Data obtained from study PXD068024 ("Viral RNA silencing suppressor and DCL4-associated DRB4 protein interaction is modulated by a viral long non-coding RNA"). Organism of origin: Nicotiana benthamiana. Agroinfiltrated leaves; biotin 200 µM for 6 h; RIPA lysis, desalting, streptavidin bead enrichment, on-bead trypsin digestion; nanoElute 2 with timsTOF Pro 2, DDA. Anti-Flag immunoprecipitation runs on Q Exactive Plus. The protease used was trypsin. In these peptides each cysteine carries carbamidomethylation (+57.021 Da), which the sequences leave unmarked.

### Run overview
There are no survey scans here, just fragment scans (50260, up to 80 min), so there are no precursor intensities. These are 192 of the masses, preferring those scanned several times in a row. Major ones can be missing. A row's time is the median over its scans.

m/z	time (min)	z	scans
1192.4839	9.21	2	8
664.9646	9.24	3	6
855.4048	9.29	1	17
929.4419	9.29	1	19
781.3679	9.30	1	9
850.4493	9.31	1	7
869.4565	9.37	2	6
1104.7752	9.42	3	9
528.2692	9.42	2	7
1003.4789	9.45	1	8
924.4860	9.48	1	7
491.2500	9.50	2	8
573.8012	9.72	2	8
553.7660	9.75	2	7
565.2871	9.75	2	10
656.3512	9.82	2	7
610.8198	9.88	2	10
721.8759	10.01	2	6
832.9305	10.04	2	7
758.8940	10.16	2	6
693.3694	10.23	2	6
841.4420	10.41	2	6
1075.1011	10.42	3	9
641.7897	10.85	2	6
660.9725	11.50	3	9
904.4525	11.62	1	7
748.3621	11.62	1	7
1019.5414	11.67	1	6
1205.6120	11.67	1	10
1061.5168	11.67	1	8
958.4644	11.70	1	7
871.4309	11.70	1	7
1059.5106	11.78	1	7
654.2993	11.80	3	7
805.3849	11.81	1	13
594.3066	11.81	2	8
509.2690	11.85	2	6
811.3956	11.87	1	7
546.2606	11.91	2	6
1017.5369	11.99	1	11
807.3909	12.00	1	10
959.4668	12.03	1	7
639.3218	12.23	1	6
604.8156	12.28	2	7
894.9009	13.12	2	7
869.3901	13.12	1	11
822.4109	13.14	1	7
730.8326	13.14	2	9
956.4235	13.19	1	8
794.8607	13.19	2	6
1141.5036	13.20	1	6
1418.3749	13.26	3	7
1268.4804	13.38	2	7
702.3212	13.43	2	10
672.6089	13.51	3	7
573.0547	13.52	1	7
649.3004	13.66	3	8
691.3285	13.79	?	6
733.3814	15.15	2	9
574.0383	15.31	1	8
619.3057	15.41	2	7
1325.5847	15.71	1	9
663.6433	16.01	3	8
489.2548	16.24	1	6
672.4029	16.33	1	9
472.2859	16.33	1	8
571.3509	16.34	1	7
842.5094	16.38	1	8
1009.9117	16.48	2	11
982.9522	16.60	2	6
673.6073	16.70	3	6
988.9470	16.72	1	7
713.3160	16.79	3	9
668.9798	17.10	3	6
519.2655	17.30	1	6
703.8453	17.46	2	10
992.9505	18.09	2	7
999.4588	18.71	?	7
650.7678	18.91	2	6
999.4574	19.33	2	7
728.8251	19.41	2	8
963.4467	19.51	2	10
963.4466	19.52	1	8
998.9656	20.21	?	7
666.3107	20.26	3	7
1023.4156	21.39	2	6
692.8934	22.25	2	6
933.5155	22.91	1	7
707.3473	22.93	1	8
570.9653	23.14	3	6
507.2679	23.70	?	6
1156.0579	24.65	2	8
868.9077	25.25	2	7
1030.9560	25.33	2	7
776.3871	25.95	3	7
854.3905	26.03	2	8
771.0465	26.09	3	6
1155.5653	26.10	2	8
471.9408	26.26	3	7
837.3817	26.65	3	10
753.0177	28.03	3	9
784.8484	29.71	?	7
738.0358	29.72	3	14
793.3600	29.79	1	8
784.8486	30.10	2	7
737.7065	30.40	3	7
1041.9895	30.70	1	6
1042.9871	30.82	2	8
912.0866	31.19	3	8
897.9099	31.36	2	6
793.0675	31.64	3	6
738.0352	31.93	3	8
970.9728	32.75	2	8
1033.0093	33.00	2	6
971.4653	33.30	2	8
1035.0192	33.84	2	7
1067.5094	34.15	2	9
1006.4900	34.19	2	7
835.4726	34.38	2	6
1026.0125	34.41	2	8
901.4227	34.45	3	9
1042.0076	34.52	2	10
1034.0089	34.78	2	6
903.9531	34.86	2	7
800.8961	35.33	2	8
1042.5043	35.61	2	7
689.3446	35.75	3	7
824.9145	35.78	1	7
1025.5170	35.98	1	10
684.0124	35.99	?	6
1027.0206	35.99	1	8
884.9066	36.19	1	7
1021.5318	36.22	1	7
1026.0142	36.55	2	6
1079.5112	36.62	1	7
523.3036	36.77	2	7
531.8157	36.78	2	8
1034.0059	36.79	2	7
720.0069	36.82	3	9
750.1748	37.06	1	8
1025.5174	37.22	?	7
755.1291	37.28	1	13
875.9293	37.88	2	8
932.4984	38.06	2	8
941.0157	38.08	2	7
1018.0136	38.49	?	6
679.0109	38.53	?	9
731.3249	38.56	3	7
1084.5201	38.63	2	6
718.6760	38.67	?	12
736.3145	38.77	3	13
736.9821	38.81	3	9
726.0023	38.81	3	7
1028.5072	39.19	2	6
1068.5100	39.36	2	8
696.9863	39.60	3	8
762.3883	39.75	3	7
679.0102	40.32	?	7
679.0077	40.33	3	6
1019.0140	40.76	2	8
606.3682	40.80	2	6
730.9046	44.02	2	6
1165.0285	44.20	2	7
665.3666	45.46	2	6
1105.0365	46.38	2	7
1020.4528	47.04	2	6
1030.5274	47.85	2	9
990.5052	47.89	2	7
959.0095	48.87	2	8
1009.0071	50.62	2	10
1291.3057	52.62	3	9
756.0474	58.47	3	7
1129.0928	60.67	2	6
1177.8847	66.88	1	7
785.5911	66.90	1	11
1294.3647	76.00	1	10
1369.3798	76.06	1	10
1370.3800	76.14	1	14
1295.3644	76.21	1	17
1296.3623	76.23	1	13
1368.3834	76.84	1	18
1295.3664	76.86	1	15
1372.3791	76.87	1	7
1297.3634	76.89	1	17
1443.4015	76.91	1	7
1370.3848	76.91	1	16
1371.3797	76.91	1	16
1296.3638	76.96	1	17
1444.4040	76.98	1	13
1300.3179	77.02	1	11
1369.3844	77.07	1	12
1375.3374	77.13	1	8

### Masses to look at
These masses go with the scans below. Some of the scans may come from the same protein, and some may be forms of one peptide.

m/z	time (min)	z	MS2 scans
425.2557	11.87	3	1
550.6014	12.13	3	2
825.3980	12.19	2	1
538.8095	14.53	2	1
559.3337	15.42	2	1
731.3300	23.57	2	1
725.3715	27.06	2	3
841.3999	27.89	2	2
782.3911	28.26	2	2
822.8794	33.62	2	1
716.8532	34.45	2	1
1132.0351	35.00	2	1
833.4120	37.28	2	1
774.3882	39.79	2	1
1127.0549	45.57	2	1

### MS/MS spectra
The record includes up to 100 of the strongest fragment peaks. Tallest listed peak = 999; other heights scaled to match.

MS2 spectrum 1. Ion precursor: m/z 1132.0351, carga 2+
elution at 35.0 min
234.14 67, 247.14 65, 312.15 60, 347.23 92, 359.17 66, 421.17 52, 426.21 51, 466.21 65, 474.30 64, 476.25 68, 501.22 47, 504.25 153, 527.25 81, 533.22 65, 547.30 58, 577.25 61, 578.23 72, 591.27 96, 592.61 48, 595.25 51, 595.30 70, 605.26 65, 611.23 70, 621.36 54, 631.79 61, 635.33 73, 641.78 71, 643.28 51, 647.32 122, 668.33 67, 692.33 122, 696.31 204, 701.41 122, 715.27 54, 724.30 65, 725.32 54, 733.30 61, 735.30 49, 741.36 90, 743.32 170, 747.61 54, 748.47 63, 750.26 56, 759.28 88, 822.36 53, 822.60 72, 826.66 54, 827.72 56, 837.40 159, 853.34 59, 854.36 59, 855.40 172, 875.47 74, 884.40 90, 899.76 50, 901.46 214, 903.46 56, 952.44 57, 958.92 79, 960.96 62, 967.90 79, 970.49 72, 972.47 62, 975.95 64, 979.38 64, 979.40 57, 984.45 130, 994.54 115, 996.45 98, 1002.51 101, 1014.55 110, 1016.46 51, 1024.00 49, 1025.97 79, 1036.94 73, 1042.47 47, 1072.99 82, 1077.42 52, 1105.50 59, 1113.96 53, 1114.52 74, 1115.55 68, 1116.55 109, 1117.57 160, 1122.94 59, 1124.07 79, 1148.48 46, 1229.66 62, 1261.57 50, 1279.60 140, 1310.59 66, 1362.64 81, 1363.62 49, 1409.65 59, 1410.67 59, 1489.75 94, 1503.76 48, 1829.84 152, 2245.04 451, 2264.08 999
Peaks accounted for:
347.23 y3+
547.30 y5+
577.25 b5-H2O+
595.25 b5+
631.79 y11-NH3++
696.31 y12-NH3++
724.30 b6-H2O+
837.40 b7-H2O+
855.40 b7+
901.46 y8+
984.45 b8+
996.45 y16++
1002.51 y9+
1016.46 y17-NH3++
1072.99 y18-NH3++
1116.55 y10+
1261.57 b10+
1279.60 y11+
1503.76 y13-H2O+
Leading candidate: TLGYCFIEYNTPQEAELSK
Match confidence: 99%
Source protein: Eukaryotic translation initiation factor 3 subunit B-like (LOC107817529, A0AC58RMH5, Nicotiana tabacum)

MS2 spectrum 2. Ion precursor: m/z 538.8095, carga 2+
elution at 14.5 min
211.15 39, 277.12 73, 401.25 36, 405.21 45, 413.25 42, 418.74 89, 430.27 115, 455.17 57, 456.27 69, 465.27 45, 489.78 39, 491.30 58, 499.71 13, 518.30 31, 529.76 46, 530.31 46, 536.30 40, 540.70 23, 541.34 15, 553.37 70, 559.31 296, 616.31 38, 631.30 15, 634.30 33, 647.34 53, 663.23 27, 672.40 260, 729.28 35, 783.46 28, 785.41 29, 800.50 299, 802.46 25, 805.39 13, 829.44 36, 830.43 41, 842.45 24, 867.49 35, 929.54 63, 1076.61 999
Peaks accounted for:
277.12 b2+
405.21 b3+
413.25 y4-NH3+
430.27 y4+
456.27 y8-H2O++
465.27 y8++
518.30 b4+
559.31 y5+
647.34 b5+
672.40 y6+
783.46 y7-NH3+
785.41 b7-H2O+
800.50 y7+
929.54 y8+
1076.61 p+
Leading candidate: FEKLEGVVR
Match confidence: 99%
Source protein: Eukaryotic translation initiation factor 3 subunit B-like (LOC107817529, A0AC58RMH5, Nicotiana tabacum)

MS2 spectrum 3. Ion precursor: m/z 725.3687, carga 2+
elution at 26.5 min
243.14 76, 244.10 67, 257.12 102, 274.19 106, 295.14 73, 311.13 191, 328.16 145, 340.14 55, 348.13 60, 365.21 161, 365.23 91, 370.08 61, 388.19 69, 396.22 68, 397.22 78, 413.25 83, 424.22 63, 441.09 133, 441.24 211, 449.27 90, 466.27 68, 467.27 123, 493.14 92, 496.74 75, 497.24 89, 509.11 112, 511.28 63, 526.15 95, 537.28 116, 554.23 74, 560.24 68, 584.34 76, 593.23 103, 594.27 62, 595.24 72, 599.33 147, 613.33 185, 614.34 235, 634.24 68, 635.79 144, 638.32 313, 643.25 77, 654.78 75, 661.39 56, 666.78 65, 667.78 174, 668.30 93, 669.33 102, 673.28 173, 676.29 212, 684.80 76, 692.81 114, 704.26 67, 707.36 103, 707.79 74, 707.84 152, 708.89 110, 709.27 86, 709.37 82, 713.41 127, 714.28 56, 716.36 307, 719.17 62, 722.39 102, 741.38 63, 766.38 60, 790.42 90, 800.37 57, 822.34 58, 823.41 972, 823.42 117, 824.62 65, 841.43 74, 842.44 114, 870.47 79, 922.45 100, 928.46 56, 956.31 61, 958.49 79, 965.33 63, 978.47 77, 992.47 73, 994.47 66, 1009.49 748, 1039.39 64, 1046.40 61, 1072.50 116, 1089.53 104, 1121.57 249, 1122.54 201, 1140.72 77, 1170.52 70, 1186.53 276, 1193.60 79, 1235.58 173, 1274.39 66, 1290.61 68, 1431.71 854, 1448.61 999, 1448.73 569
Peaks accounted for:
257.12 b3+
311.13 b4-NH3+
328.16 b4+
413.25 a5+
424.22 b5-NH3+
441.24 b5+
496.74 y9-NH3++
497.24 y9-NH3++ M+1
537.28 y4+
638.32 y5+
709.37 y6+
716.36 p-H2O++
741.38 b8+
766.38 y7+
823.41 y8+
992.47 y9-NH3+
1009.49 y9+
1193.60 y11+
Leading candidate: QGAAIWGGATTFNR
Match confidence: 99%
Source protein: Eukaryotic translation initiation factor 3 subunit B-like (LOC107817529, A0AC58RMH5, Nicotiana tabacum)

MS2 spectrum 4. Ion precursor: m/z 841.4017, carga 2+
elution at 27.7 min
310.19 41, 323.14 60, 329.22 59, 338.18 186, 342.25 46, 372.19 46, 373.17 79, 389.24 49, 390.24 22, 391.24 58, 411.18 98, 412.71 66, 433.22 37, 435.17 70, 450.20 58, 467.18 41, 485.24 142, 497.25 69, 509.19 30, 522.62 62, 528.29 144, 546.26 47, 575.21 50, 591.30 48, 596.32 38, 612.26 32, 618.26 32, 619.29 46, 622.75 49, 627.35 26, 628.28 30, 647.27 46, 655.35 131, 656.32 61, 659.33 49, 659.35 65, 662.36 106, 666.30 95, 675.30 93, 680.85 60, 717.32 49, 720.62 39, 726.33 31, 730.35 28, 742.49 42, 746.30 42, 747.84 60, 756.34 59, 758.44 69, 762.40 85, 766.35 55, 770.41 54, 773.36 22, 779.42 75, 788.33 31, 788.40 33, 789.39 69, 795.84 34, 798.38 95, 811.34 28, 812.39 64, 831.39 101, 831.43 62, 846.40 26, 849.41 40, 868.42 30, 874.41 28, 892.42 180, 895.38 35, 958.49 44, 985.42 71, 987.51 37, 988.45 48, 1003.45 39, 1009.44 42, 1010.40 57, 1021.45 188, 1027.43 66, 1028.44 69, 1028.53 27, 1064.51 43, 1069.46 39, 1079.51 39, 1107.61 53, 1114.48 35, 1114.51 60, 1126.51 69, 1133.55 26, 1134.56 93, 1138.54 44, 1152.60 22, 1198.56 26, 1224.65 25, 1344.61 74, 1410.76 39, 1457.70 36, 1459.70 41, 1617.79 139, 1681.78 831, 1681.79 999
Peaks accounted for:
310.19 a3+
338.18 b3+
389.24 y3+
450.20 b8-NH3++
485.24 b4+
619.29 y5+
647.27 b11++
655.35 b6+
766.35 y6+
895.38 y7-H2O+
1009.44 y8-H2O+
1010.40 y8-NH3+
1027.43 y8+
1028.44 y8+ M+1
1126.51 y9+
1344.61 y11+
1457.70 y12+
1681.78 p+
Leading candidate: SHIFAVNM[+15.9949]FDDIEK
Match confidence: 90%
Source protein: Eukaryotic translation initiation factor 3 subunit B-like (LOC107817529, A0AC58RMH5, Nicotiana tabacum)

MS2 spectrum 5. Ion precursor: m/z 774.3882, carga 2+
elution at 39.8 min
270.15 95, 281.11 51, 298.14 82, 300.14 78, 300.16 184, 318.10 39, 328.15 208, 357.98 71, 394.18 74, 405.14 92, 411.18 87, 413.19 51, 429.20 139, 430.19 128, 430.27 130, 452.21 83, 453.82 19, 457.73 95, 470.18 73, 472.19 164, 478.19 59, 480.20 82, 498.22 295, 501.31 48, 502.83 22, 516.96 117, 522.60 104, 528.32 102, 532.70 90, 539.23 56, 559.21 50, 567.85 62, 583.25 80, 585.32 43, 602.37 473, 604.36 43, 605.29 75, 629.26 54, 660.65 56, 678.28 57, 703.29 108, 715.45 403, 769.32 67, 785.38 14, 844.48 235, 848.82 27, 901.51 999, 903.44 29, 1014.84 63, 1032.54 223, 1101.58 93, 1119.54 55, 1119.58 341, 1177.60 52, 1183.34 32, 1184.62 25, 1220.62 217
Peaks accounted for:
300.16 a3+
328.15 b3+
405.14 internal-SMGE
411.18 b4-H2O+
429.20 b4+
430.27 y4+
498.22 b5-H2O+
501.31 y5+
585.32 y6-NH3+
602.37 y6+
629.26 b6-H2O+
715.45 y7+
844.48 y8+
901.51 y9+
1032.54 y10+
1101.58 y11-H2O+
1119.58 y11+
1220.62 y12+
Leading candidate: [+42.0106]-ADVTSMGEITAIAAR
Match confidence: 99%
Source protein: Eukaryotic translation initiation factor 3 subunit B-like (LOC107817529, A0AC58RMH5, Nicotiana tabacum)

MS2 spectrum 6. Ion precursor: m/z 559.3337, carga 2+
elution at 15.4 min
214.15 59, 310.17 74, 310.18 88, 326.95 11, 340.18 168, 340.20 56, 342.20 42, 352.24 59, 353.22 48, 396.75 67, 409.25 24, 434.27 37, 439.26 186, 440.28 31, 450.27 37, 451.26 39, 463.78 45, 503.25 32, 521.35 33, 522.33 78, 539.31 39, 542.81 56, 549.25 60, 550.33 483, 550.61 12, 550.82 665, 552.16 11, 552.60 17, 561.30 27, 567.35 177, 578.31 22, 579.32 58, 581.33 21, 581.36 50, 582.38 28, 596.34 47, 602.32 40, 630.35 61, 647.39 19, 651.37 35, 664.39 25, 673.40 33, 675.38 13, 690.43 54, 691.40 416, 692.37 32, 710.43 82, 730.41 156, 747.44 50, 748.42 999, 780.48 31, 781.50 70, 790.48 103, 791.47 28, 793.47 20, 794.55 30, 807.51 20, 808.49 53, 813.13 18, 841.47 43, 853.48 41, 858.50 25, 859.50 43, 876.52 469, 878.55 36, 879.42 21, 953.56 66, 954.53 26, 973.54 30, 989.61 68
Peaks accounted for:
310.17 y2+
342.20 internal-ELV
352.24 b3-H2O+
353.22 b3-NH3+
409.25 y3+
439.26 internal-PELV
450.27 b4-NH3+
522.33 y4+
550.33 p-H2O++
550.82 p-NH3++
579.32 b5-NH3+
596.34 b5+
651.37 y5+
691.40 b6-H2O+
730.41 y6-H2O+
748.42 y6+
790.48 b7-H2O+
791.47 b7-NH3+
808.49 b7+
858.50 y7-H2O+
859.50 y7-NH3+
876.52 y7+
953.56 b8-H2O+
954.53 b8-NH3+
989.61 y8+
Leading candidate: QLKPELVYK
Match confidence: 99%
Source protein: Eukaryotic translation initiation factor 3 subunit B-like (LOC107817529, A0AC58RMH5, Nicotiana tabacum)

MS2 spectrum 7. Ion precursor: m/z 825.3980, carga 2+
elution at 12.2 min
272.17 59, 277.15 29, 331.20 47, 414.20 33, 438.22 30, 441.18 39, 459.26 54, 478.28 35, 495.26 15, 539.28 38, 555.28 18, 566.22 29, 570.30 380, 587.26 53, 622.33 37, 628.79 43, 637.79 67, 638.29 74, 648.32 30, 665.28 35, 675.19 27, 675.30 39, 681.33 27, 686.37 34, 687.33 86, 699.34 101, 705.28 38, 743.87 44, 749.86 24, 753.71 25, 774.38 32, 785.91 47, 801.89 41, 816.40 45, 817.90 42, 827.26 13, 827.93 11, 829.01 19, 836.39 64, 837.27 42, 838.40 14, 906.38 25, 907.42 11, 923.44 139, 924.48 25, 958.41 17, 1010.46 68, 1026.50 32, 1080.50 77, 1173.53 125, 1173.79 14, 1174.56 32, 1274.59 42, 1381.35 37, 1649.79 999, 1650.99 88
Peaks accounted for:
272.17 y2+
459.26 b4-H2O+
570.30 y5+
587.26 y10++
622.33 b5-H2O+
628.79 y11-H2O++
637.79 y11++
638.29 y11++ M+1
681.33 y6-H2O+
687.33 y12++
699.34 y6+
743.87 y13++
816.40 p-H2O++
836.39 y7+
923.44 y8+
1010.46 y9+
1080.50 b9+
1173.53 y10+
1274.59 y11+
1649.79 p+
Leading candidate: YLVTYSSHEPSNPR
Match confidence: 99%
Source protein: Eukaryotic translation initiation factor 3 subunit B-like (LOC107817529, A0AC58RMH5, Nicotiana tabacum)

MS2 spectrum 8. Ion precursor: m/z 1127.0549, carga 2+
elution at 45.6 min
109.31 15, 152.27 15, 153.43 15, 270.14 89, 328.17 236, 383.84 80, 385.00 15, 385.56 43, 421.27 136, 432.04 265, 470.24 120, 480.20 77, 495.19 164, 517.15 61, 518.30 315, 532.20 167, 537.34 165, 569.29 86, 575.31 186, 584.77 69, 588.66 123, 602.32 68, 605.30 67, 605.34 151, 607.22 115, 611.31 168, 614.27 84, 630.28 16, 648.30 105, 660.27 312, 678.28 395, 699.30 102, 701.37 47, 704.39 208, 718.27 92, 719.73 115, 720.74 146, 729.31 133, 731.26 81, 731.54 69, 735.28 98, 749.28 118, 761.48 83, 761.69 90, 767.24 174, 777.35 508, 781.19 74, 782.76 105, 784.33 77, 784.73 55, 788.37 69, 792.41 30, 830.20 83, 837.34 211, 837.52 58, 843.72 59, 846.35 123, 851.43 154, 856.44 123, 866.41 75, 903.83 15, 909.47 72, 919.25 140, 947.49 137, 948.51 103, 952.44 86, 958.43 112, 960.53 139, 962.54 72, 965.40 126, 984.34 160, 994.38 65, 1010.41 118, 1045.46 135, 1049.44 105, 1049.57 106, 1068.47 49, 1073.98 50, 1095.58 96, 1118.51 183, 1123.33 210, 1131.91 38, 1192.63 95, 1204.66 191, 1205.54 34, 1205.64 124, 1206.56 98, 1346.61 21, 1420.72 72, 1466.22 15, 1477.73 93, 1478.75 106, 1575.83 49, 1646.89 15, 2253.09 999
Peaks accounted for:
518.30 y4+
607.22 b6+
660.27 b7-H2O+
678.28 b7+
701.37 y14-H2O++
704.39 y5+
777.35 b8+
1049.44 b12+
1204.66 y11+
1205.54 b14+
1575.83 y16+
1646.89 y17+
2253.09 p+
Leading candidate: GSADEFAVGGTGGVTGVSWPVFR
Match confidence: 90%
Source protein: Eukaryotic translation initiation factor 3 subunit B-like (LOC107817529, A0AC58RMH5, Nicotiana tabacum)

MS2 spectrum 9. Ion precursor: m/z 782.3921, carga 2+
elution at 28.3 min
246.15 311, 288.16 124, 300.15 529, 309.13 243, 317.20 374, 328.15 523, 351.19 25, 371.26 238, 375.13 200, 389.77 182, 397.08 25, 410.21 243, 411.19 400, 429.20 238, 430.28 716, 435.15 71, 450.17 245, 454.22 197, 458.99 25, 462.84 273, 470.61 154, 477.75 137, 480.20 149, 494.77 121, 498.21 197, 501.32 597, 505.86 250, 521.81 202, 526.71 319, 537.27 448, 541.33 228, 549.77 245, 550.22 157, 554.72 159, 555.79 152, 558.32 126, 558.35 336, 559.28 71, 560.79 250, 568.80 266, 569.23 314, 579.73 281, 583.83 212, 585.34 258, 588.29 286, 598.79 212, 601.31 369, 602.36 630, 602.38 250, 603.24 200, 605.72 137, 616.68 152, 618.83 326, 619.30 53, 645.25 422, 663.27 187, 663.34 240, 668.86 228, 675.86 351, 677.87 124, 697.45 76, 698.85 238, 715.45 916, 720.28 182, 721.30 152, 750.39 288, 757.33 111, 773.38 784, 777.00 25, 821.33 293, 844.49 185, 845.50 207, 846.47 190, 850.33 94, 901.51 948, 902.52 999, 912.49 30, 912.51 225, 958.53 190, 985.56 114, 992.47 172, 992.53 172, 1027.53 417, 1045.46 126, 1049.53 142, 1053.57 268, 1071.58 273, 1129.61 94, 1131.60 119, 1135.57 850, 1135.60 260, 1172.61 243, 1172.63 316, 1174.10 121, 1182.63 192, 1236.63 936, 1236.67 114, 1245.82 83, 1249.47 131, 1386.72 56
Relative to scan 5, this peptide measures about 16.01 Da heavier. The peaks in common include that scan's b3+, b4+, y4+, y5+, y6+, y7+, y8+ and y9+. Shifted by that mass: scan 5's y11+ to 1135.57, y12+ to 1236.63.
Peaks accounted for:
246.15 y2+
288.16 internal-VTS
300.15 a3+
317.20 y3+
328.15 b3+
411.19 b4-H2O+
429.20 b4+
430.28 y4+
498.21 b5-H2O+
501.32 y5+
559.28 y11-H2O++
585.34 y6-NH3+
602.36 y6+
618.83 y12++
645.25 b6-H2O+
663.27 b6+
715.45 y7+
720.28 b7+
750.39 p-CH4SO++
773.38 p-H2O++
844.49 y8+
901.51 y9+
902.52 y9+ M+1
1045.46 b10-H2O+
1071.58 y11-CH4SO+
1135.57 y11+
1172.63 y12-CH4SO+
1236.63 y12+
Leading candidate: [+42.0106]-ADVTSM[+15.9949]GEITAIAAR
Match confidence: 99%
Source protein: Eukaryotic translation initiation factor 3 subunit B-like (LOC107817529, A0AC58RMH5, Nicotiana tabacum)

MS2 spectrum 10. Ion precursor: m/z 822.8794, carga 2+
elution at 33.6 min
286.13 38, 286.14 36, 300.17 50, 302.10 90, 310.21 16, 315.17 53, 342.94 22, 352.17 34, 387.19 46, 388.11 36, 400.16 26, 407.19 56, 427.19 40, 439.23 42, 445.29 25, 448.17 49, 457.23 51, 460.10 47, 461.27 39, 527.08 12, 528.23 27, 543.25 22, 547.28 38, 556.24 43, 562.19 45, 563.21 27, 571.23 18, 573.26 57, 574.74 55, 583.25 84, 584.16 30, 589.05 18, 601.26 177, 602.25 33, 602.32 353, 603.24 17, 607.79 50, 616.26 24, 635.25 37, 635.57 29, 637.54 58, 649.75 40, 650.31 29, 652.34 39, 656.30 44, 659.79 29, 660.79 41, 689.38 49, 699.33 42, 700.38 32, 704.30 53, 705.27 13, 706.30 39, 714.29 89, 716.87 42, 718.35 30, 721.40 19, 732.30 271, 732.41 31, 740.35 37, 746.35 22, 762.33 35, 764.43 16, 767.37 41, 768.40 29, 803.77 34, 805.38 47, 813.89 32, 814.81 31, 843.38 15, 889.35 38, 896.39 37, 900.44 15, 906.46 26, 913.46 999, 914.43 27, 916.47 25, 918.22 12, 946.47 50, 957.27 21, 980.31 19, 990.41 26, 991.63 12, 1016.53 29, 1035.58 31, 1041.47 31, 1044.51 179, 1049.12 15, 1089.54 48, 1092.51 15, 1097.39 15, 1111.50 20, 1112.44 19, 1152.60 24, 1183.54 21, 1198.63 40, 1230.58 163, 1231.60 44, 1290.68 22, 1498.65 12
Peaks accounted for:
302.10 b3+
457.23 y8++
583.25 b5-H2O+
601.26 b5+
602.32 y5+
699.33 y6-H2O+
714.29 b6-H2O+
732.30 b6+
813.89 p-H2O++
913.46 y8+
1044.51 y9+
1230.58 y10+
1498.65 b13+
Leading candidate: EDGLWMPVDPETQK
Match confidence: 90%
Source protein: Eukaryotic translation initiation factor 3 subunit B-like (LOC107817529, A0AC58RMH5, Nicotiana tabacum)

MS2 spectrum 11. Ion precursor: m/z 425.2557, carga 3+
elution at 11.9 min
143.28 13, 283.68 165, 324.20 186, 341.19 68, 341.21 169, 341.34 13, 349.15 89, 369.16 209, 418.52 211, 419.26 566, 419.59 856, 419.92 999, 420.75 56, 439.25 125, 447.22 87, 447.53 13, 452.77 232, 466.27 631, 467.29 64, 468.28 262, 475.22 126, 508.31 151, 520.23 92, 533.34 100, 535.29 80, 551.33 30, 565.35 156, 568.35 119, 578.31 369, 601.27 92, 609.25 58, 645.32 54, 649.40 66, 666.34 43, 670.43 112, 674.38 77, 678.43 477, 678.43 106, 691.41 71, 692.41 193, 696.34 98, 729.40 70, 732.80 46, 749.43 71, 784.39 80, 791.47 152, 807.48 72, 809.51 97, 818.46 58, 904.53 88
Compared with scan 6, the neutral mass is about 156.09 Da heavier. Shifted by that mass: that scan's y2+ to 466.27 (y3+ here), y3+ to 565.35 (y4+ here), y4+ to 678.43 (y5+ here), y5+ to 807.48 (y6+ here), y6+ to 904.53 (y7+ here).
Peaks accounted for:
419.26 p-H2O+++
419.59 p-NH3+++
452.77 y7++
466.27 y3+
467.29 b4+
468.28 internal-LKPE
565.35 y4+
678.43 y5+
691.41 b6-H2O+
692.41 b6-NH3+
791.47 b7-NH3+
807.48 y6+
904.53 y7+
Leading candidate: QLKPELVYKR
Match confidence: 99%
Source protein: Eukaryotic translation initiation factor 3 subunit B-like (LOC107817529, A0AC58RMH5, Nicotiana tabacum)

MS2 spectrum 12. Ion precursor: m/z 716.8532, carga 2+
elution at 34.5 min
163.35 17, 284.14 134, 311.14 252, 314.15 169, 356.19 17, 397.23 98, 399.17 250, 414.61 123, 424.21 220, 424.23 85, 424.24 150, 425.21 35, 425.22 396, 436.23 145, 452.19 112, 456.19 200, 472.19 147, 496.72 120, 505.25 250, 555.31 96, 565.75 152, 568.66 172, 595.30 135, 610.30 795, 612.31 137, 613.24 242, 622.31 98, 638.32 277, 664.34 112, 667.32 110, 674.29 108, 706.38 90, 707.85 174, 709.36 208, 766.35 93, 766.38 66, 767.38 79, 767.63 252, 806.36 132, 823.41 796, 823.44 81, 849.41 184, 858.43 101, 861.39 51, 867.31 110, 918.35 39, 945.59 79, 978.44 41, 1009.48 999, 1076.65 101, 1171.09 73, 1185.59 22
Against scan 3, the neutral mass is about 17.03 Da lighter. Shared peaks include scan 3's y5+, y6+, y7+, y8+ and y9+. Moved by the same mass: that scan's b4+ to 311.14, b5+ to 424.21.
Peaks accounted for:
311.14 b4+
424.21 b5+
436.23 y3+
505.25 y9++
610.30 b6+
638.32 y5+
667.32 b7+
707.85 p-H2O++
709.36 y6+
766.38 y7+
823.41 y8+
1009.48 y9+
Leading candidate: [-17.0265]-QGAAIWGGATTFNR
Match confidence: 99%
Source protein: Eukaryotic translation initiation factor 3 subunit B-like (LOC107817529, A0AC58RMH5, Nicotiana tabacum)

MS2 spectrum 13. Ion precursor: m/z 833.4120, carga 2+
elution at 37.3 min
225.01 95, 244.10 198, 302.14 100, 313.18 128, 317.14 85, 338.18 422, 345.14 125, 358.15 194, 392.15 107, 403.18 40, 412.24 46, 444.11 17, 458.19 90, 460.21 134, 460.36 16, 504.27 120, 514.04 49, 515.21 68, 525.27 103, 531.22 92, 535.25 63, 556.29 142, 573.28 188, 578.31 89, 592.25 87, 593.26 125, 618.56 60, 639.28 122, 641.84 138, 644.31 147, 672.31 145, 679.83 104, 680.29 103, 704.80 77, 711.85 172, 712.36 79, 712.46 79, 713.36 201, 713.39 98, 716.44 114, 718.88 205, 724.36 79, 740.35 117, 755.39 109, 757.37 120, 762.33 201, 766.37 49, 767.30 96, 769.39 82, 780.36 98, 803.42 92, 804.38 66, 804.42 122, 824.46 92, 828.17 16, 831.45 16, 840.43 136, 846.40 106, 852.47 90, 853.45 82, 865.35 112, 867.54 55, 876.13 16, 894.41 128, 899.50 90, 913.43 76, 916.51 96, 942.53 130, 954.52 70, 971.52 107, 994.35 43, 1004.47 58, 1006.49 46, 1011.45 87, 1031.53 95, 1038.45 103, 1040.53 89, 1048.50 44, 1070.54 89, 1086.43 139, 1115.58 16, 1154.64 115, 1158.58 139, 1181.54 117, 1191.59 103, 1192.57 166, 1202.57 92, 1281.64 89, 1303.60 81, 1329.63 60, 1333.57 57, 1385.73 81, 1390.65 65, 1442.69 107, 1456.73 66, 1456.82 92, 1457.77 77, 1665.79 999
Relative to scan 4, this peptide measures about 15.98 Da lighter. Shared peaks include scan 4's b3+ and y6+. Shifted by that mass, divided by the ion's charge: scan 4's b11++ to 639.28, y8+ to 1011.45.
Peaks accounted for:
338.18 b3+
504.27 y4+
556.29 b5+
639.28 b11++
712.36 y12-H2O++
766.37 y6+
769.39 b7+
1011.45 y8+
1181.54 y10+
1390.65 b12+
1665.79 p+
Leading candidate: SHIFAVNMFDDIEK
Match confidence: 90%
Source protein: Eukaryotic translation initiation factor 3 subunit B-like (LOC107817529, A0AC58RMH5, Nicotiana tabacum)

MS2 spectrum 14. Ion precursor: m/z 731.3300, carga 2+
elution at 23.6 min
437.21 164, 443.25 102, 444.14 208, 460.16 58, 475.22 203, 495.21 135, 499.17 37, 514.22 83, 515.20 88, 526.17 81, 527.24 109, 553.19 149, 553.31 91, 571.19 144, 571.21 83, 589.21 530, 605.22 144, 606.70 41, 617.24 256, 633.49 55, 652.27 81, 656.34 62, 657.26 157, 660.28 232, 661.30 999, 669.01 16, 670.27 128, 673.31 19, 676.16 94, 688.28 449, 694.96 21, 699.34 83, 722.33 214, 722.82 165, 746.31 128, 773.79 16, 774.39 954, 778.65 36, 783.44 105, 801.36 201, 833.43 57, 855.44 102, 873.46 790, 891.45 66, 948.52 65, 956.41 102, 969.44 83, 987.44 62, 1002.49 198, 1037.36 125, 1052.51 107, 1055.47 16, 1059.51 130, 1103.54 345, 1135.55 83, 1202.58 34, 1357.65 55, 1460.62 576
Peaks accounted for:
443.25 internal-TEVL
475.22 y4+
571.21 b6-H2O+
589.21 b6+
660.28 a7+
661.30 y5+
670.27 b7-H2O+
688.28 b7+
722.33 p-H2O++
722.82 p-NH3++
774.39 y6+
801.36 b8+
855.44 y7-H2O+
873.46 y7+
969.44 b9-H2O+
987.44 b9+
1002.49 y8+
1103.54 y9+
Leading candidate: AGN[+0.9840]DTEVLWNDAR
Match confidence: 95%
Source protein: Eukaryotic translation initiation factor 3 subunit B-like (LOC107817529, A0AC58RMH5, Nicotiana tabacum)

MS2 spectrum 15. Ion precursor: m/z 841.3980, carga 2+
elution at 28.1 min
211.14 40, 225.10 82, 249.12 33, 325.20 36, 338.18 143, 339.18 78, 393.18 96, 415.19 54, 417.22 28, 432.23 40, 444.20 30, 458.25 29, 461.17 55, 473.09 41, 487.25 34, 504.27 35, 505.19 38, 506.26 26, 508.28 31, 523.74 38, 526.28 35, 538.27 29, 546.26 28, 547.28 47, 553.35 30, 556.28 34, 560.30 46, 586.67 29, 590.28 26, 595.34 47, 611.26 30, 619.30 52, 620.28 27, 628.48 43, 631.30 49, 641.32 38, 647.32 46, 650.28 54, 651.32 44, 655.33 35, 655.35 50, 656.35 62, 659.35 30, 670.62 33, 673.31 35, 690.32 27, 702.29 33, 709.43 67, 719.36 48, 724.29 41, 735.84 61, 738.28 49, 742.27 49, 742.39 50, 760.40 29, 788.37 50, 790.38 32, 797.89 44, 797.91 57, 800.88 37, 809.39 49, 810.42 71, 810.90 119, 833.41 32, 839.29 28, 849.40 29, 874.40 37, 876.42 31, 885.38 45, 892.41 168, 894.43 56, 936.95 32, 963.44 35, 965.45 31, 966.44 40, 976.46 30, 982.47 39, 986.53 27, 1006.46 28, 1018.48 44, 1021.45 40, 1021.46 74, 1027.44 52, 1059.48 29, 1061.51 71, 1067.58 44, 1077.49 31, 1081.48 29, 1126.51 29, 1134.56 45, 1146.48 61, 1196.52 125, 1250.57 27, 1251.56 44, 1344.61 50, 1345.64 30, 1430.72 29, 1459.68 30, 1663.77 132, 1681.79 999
The same precursor as scan 4 and at about the same time. Shared peaks include scan 4's b3+, b6+, y5+, y8+, y9+ and y11+.
Peaks accounted for:
225.10 b2+
338.18 b3+
504.27 y4+
523.74 b9-NH3++
538.27 b5-H2O+
556.28 b5+
590.28 y10-H2O++
619.30 y5+
655.35 b6+
797.89 y13++
809.39 p-CH4SO++
849.40 y7-CH4SO+
963.44 y8-CH4SO+
1027.44 y8+
1126.51 y9+
1344.61 y11+
1681.79 p+
Leading candidate: SHIFAVNM[+15.9949]FDDIEK
Match confidence: 90%
Source protein: Eukaryotic translation initiation factor 3 subunit B-like (LOC107817529, A0AC58RMH5, Nicotiana tabacum)

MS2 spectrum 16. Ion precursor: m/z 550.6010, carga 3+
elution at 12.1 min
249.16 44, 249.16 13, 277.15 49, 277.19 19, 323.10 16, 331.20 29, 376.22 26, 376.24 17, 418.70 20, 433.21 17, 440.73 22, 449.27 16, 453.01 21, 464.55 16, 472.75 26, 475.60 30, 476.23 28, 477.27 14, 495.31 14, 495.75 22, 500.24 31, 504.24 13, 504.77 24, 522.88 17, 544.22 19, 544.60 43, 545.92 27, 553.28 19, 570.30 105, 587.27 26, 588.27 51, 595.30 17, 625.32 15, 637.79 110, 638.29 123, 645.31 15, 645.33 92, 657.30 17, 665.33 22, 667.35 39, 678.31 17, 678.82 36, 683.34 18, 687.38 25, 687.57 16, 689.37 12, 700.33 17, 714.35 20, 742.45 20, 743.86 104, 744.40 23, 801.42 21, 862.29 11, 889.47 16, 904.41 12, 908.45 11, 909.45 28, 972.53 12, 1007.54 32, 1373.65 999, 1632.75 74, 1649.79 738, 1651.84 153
The same neutral mass as scan 7, in a different charge state and at about the same time. The peaks in common include that scan's y5+, y10++, y11++ and y13++.
Peaks accounted for:
249.16 a2+
277.15 b2+
376.22 b3+
418.70 y7++
449.27 a4+
476.23 b8++
477.27 b4+
544.60 p-H2O+++
553.28 y5-NH3+
570.30 y5+
587.27 y10++
637.79 y11++
638.29 y11++ M+1
678.31 y12-H2O++
678.82 y12-NH3++
743.86 y13++
1373.65 y12+
1649.79 p+
Leading candidate: YLVTYSSHEPSNPR
Match confidence: 99%
Source protein: Eukaryotic translation initiation factor 3 subunit B-like (LOC107817529, A0AC58RMH5, Nicotiana tabacum)
Looks chimeric with: QRPIDGPSGVNQDLR/3 at m/z 551.29, with y5+ 645.33, b6+ 667.35, y6+ 744.40, y7+ 801.42

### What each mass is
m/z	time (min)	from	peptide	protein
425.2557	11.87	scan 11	QLKPELVYKR	Eukaryotic translation initiation factor 3 subunit B-like (A0AC58RMH5)
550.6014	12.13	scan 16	YLVTYSSHEPSNPR	Eukaryotic translation initiation factor 3 subunit B-like (A0AC58RMH5)
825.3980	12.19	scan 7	YLVTYSSHEPSNPR	Eukaryotic translation initiation factor 3 subunit B-like (A0AC58RMH5)
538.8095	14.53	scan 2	FEKLEGVVR	Eukaryotic translation initiation factor 3 subunit B-like (A0AC58RMH5)
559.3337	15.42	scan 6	QLKPELVYK	Eukaryotic translation initiation factor 3 subunit B-like (A0AC58RMH5)
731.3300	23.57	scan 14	AGN[+0.9840]DTEVLWNDAR	Eukaryotic translation initiation factor 3 subunit B-like (A0AC58RMH5)
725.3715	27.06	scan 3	QGAAIWGGATTFNR	Eukaryotic translation initiation factor 3 subunit B-like (A0AC58RMH5)
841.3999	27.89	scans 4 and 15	SHIFAVNM[+15.9949]FDDIEK	Eukaryotic translation initiation factor 3 subunit B-like (A0AC58RMH5)
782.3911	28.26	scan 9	[+42.0106]-ADVTSM[+15.9949]GEITAIAAR	Eukaryotic translation initiation factor 3 subunit B-like (A0AC58RMH5)
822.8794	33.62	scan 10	EDGLWMPVDPETQK	Eukaryotic translation initiation factor 3 subunit B-like (A0AC58RMH5)
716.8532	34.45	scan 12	[-17.0265]-QGAAIWGGATTFNR	Eukaryotic translation initiation factor 3 subunit B-like (A0AC58RMH5)
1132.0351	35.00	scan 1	TLGYCFIEYNTPQEAELSK	Eukaryotic translation initiation factor 3 subunit B-like (A0AC58RMH5)
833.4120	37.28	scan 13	SHIFAVNMFDDIEK	Eukaryotic translation initiation factor 3 subunit B-like (A0AC58RMH5)
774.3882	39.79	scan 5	[+42.0106]-ADVTSMGEITAIAAR	Eukaryotic translation initiation factor 3 subunit B-like (A0AC58RMH5)
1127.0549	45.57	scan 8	GSADEFAVGGTGGVTGVSWPVFR	Eukaryotic translation initiation factor 3 subunit B-like (A0AC58RMH5)

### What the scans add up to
- Scans 1, 2, 3, 4, 5, 6, 7, 8, 9, 10, 11, 12, 13, 14, 15 and 16: 11 peptides of Eukaryotic translation initiation factor 3 subunit B-like (LOC107817529, A0AC58RMH5, Nicotiana tabacum). These scans cover residues 7-21, 80-88, 99-131, 142-155, 194-216, 239-252, 272-285 and 308-330 of its 722 residues.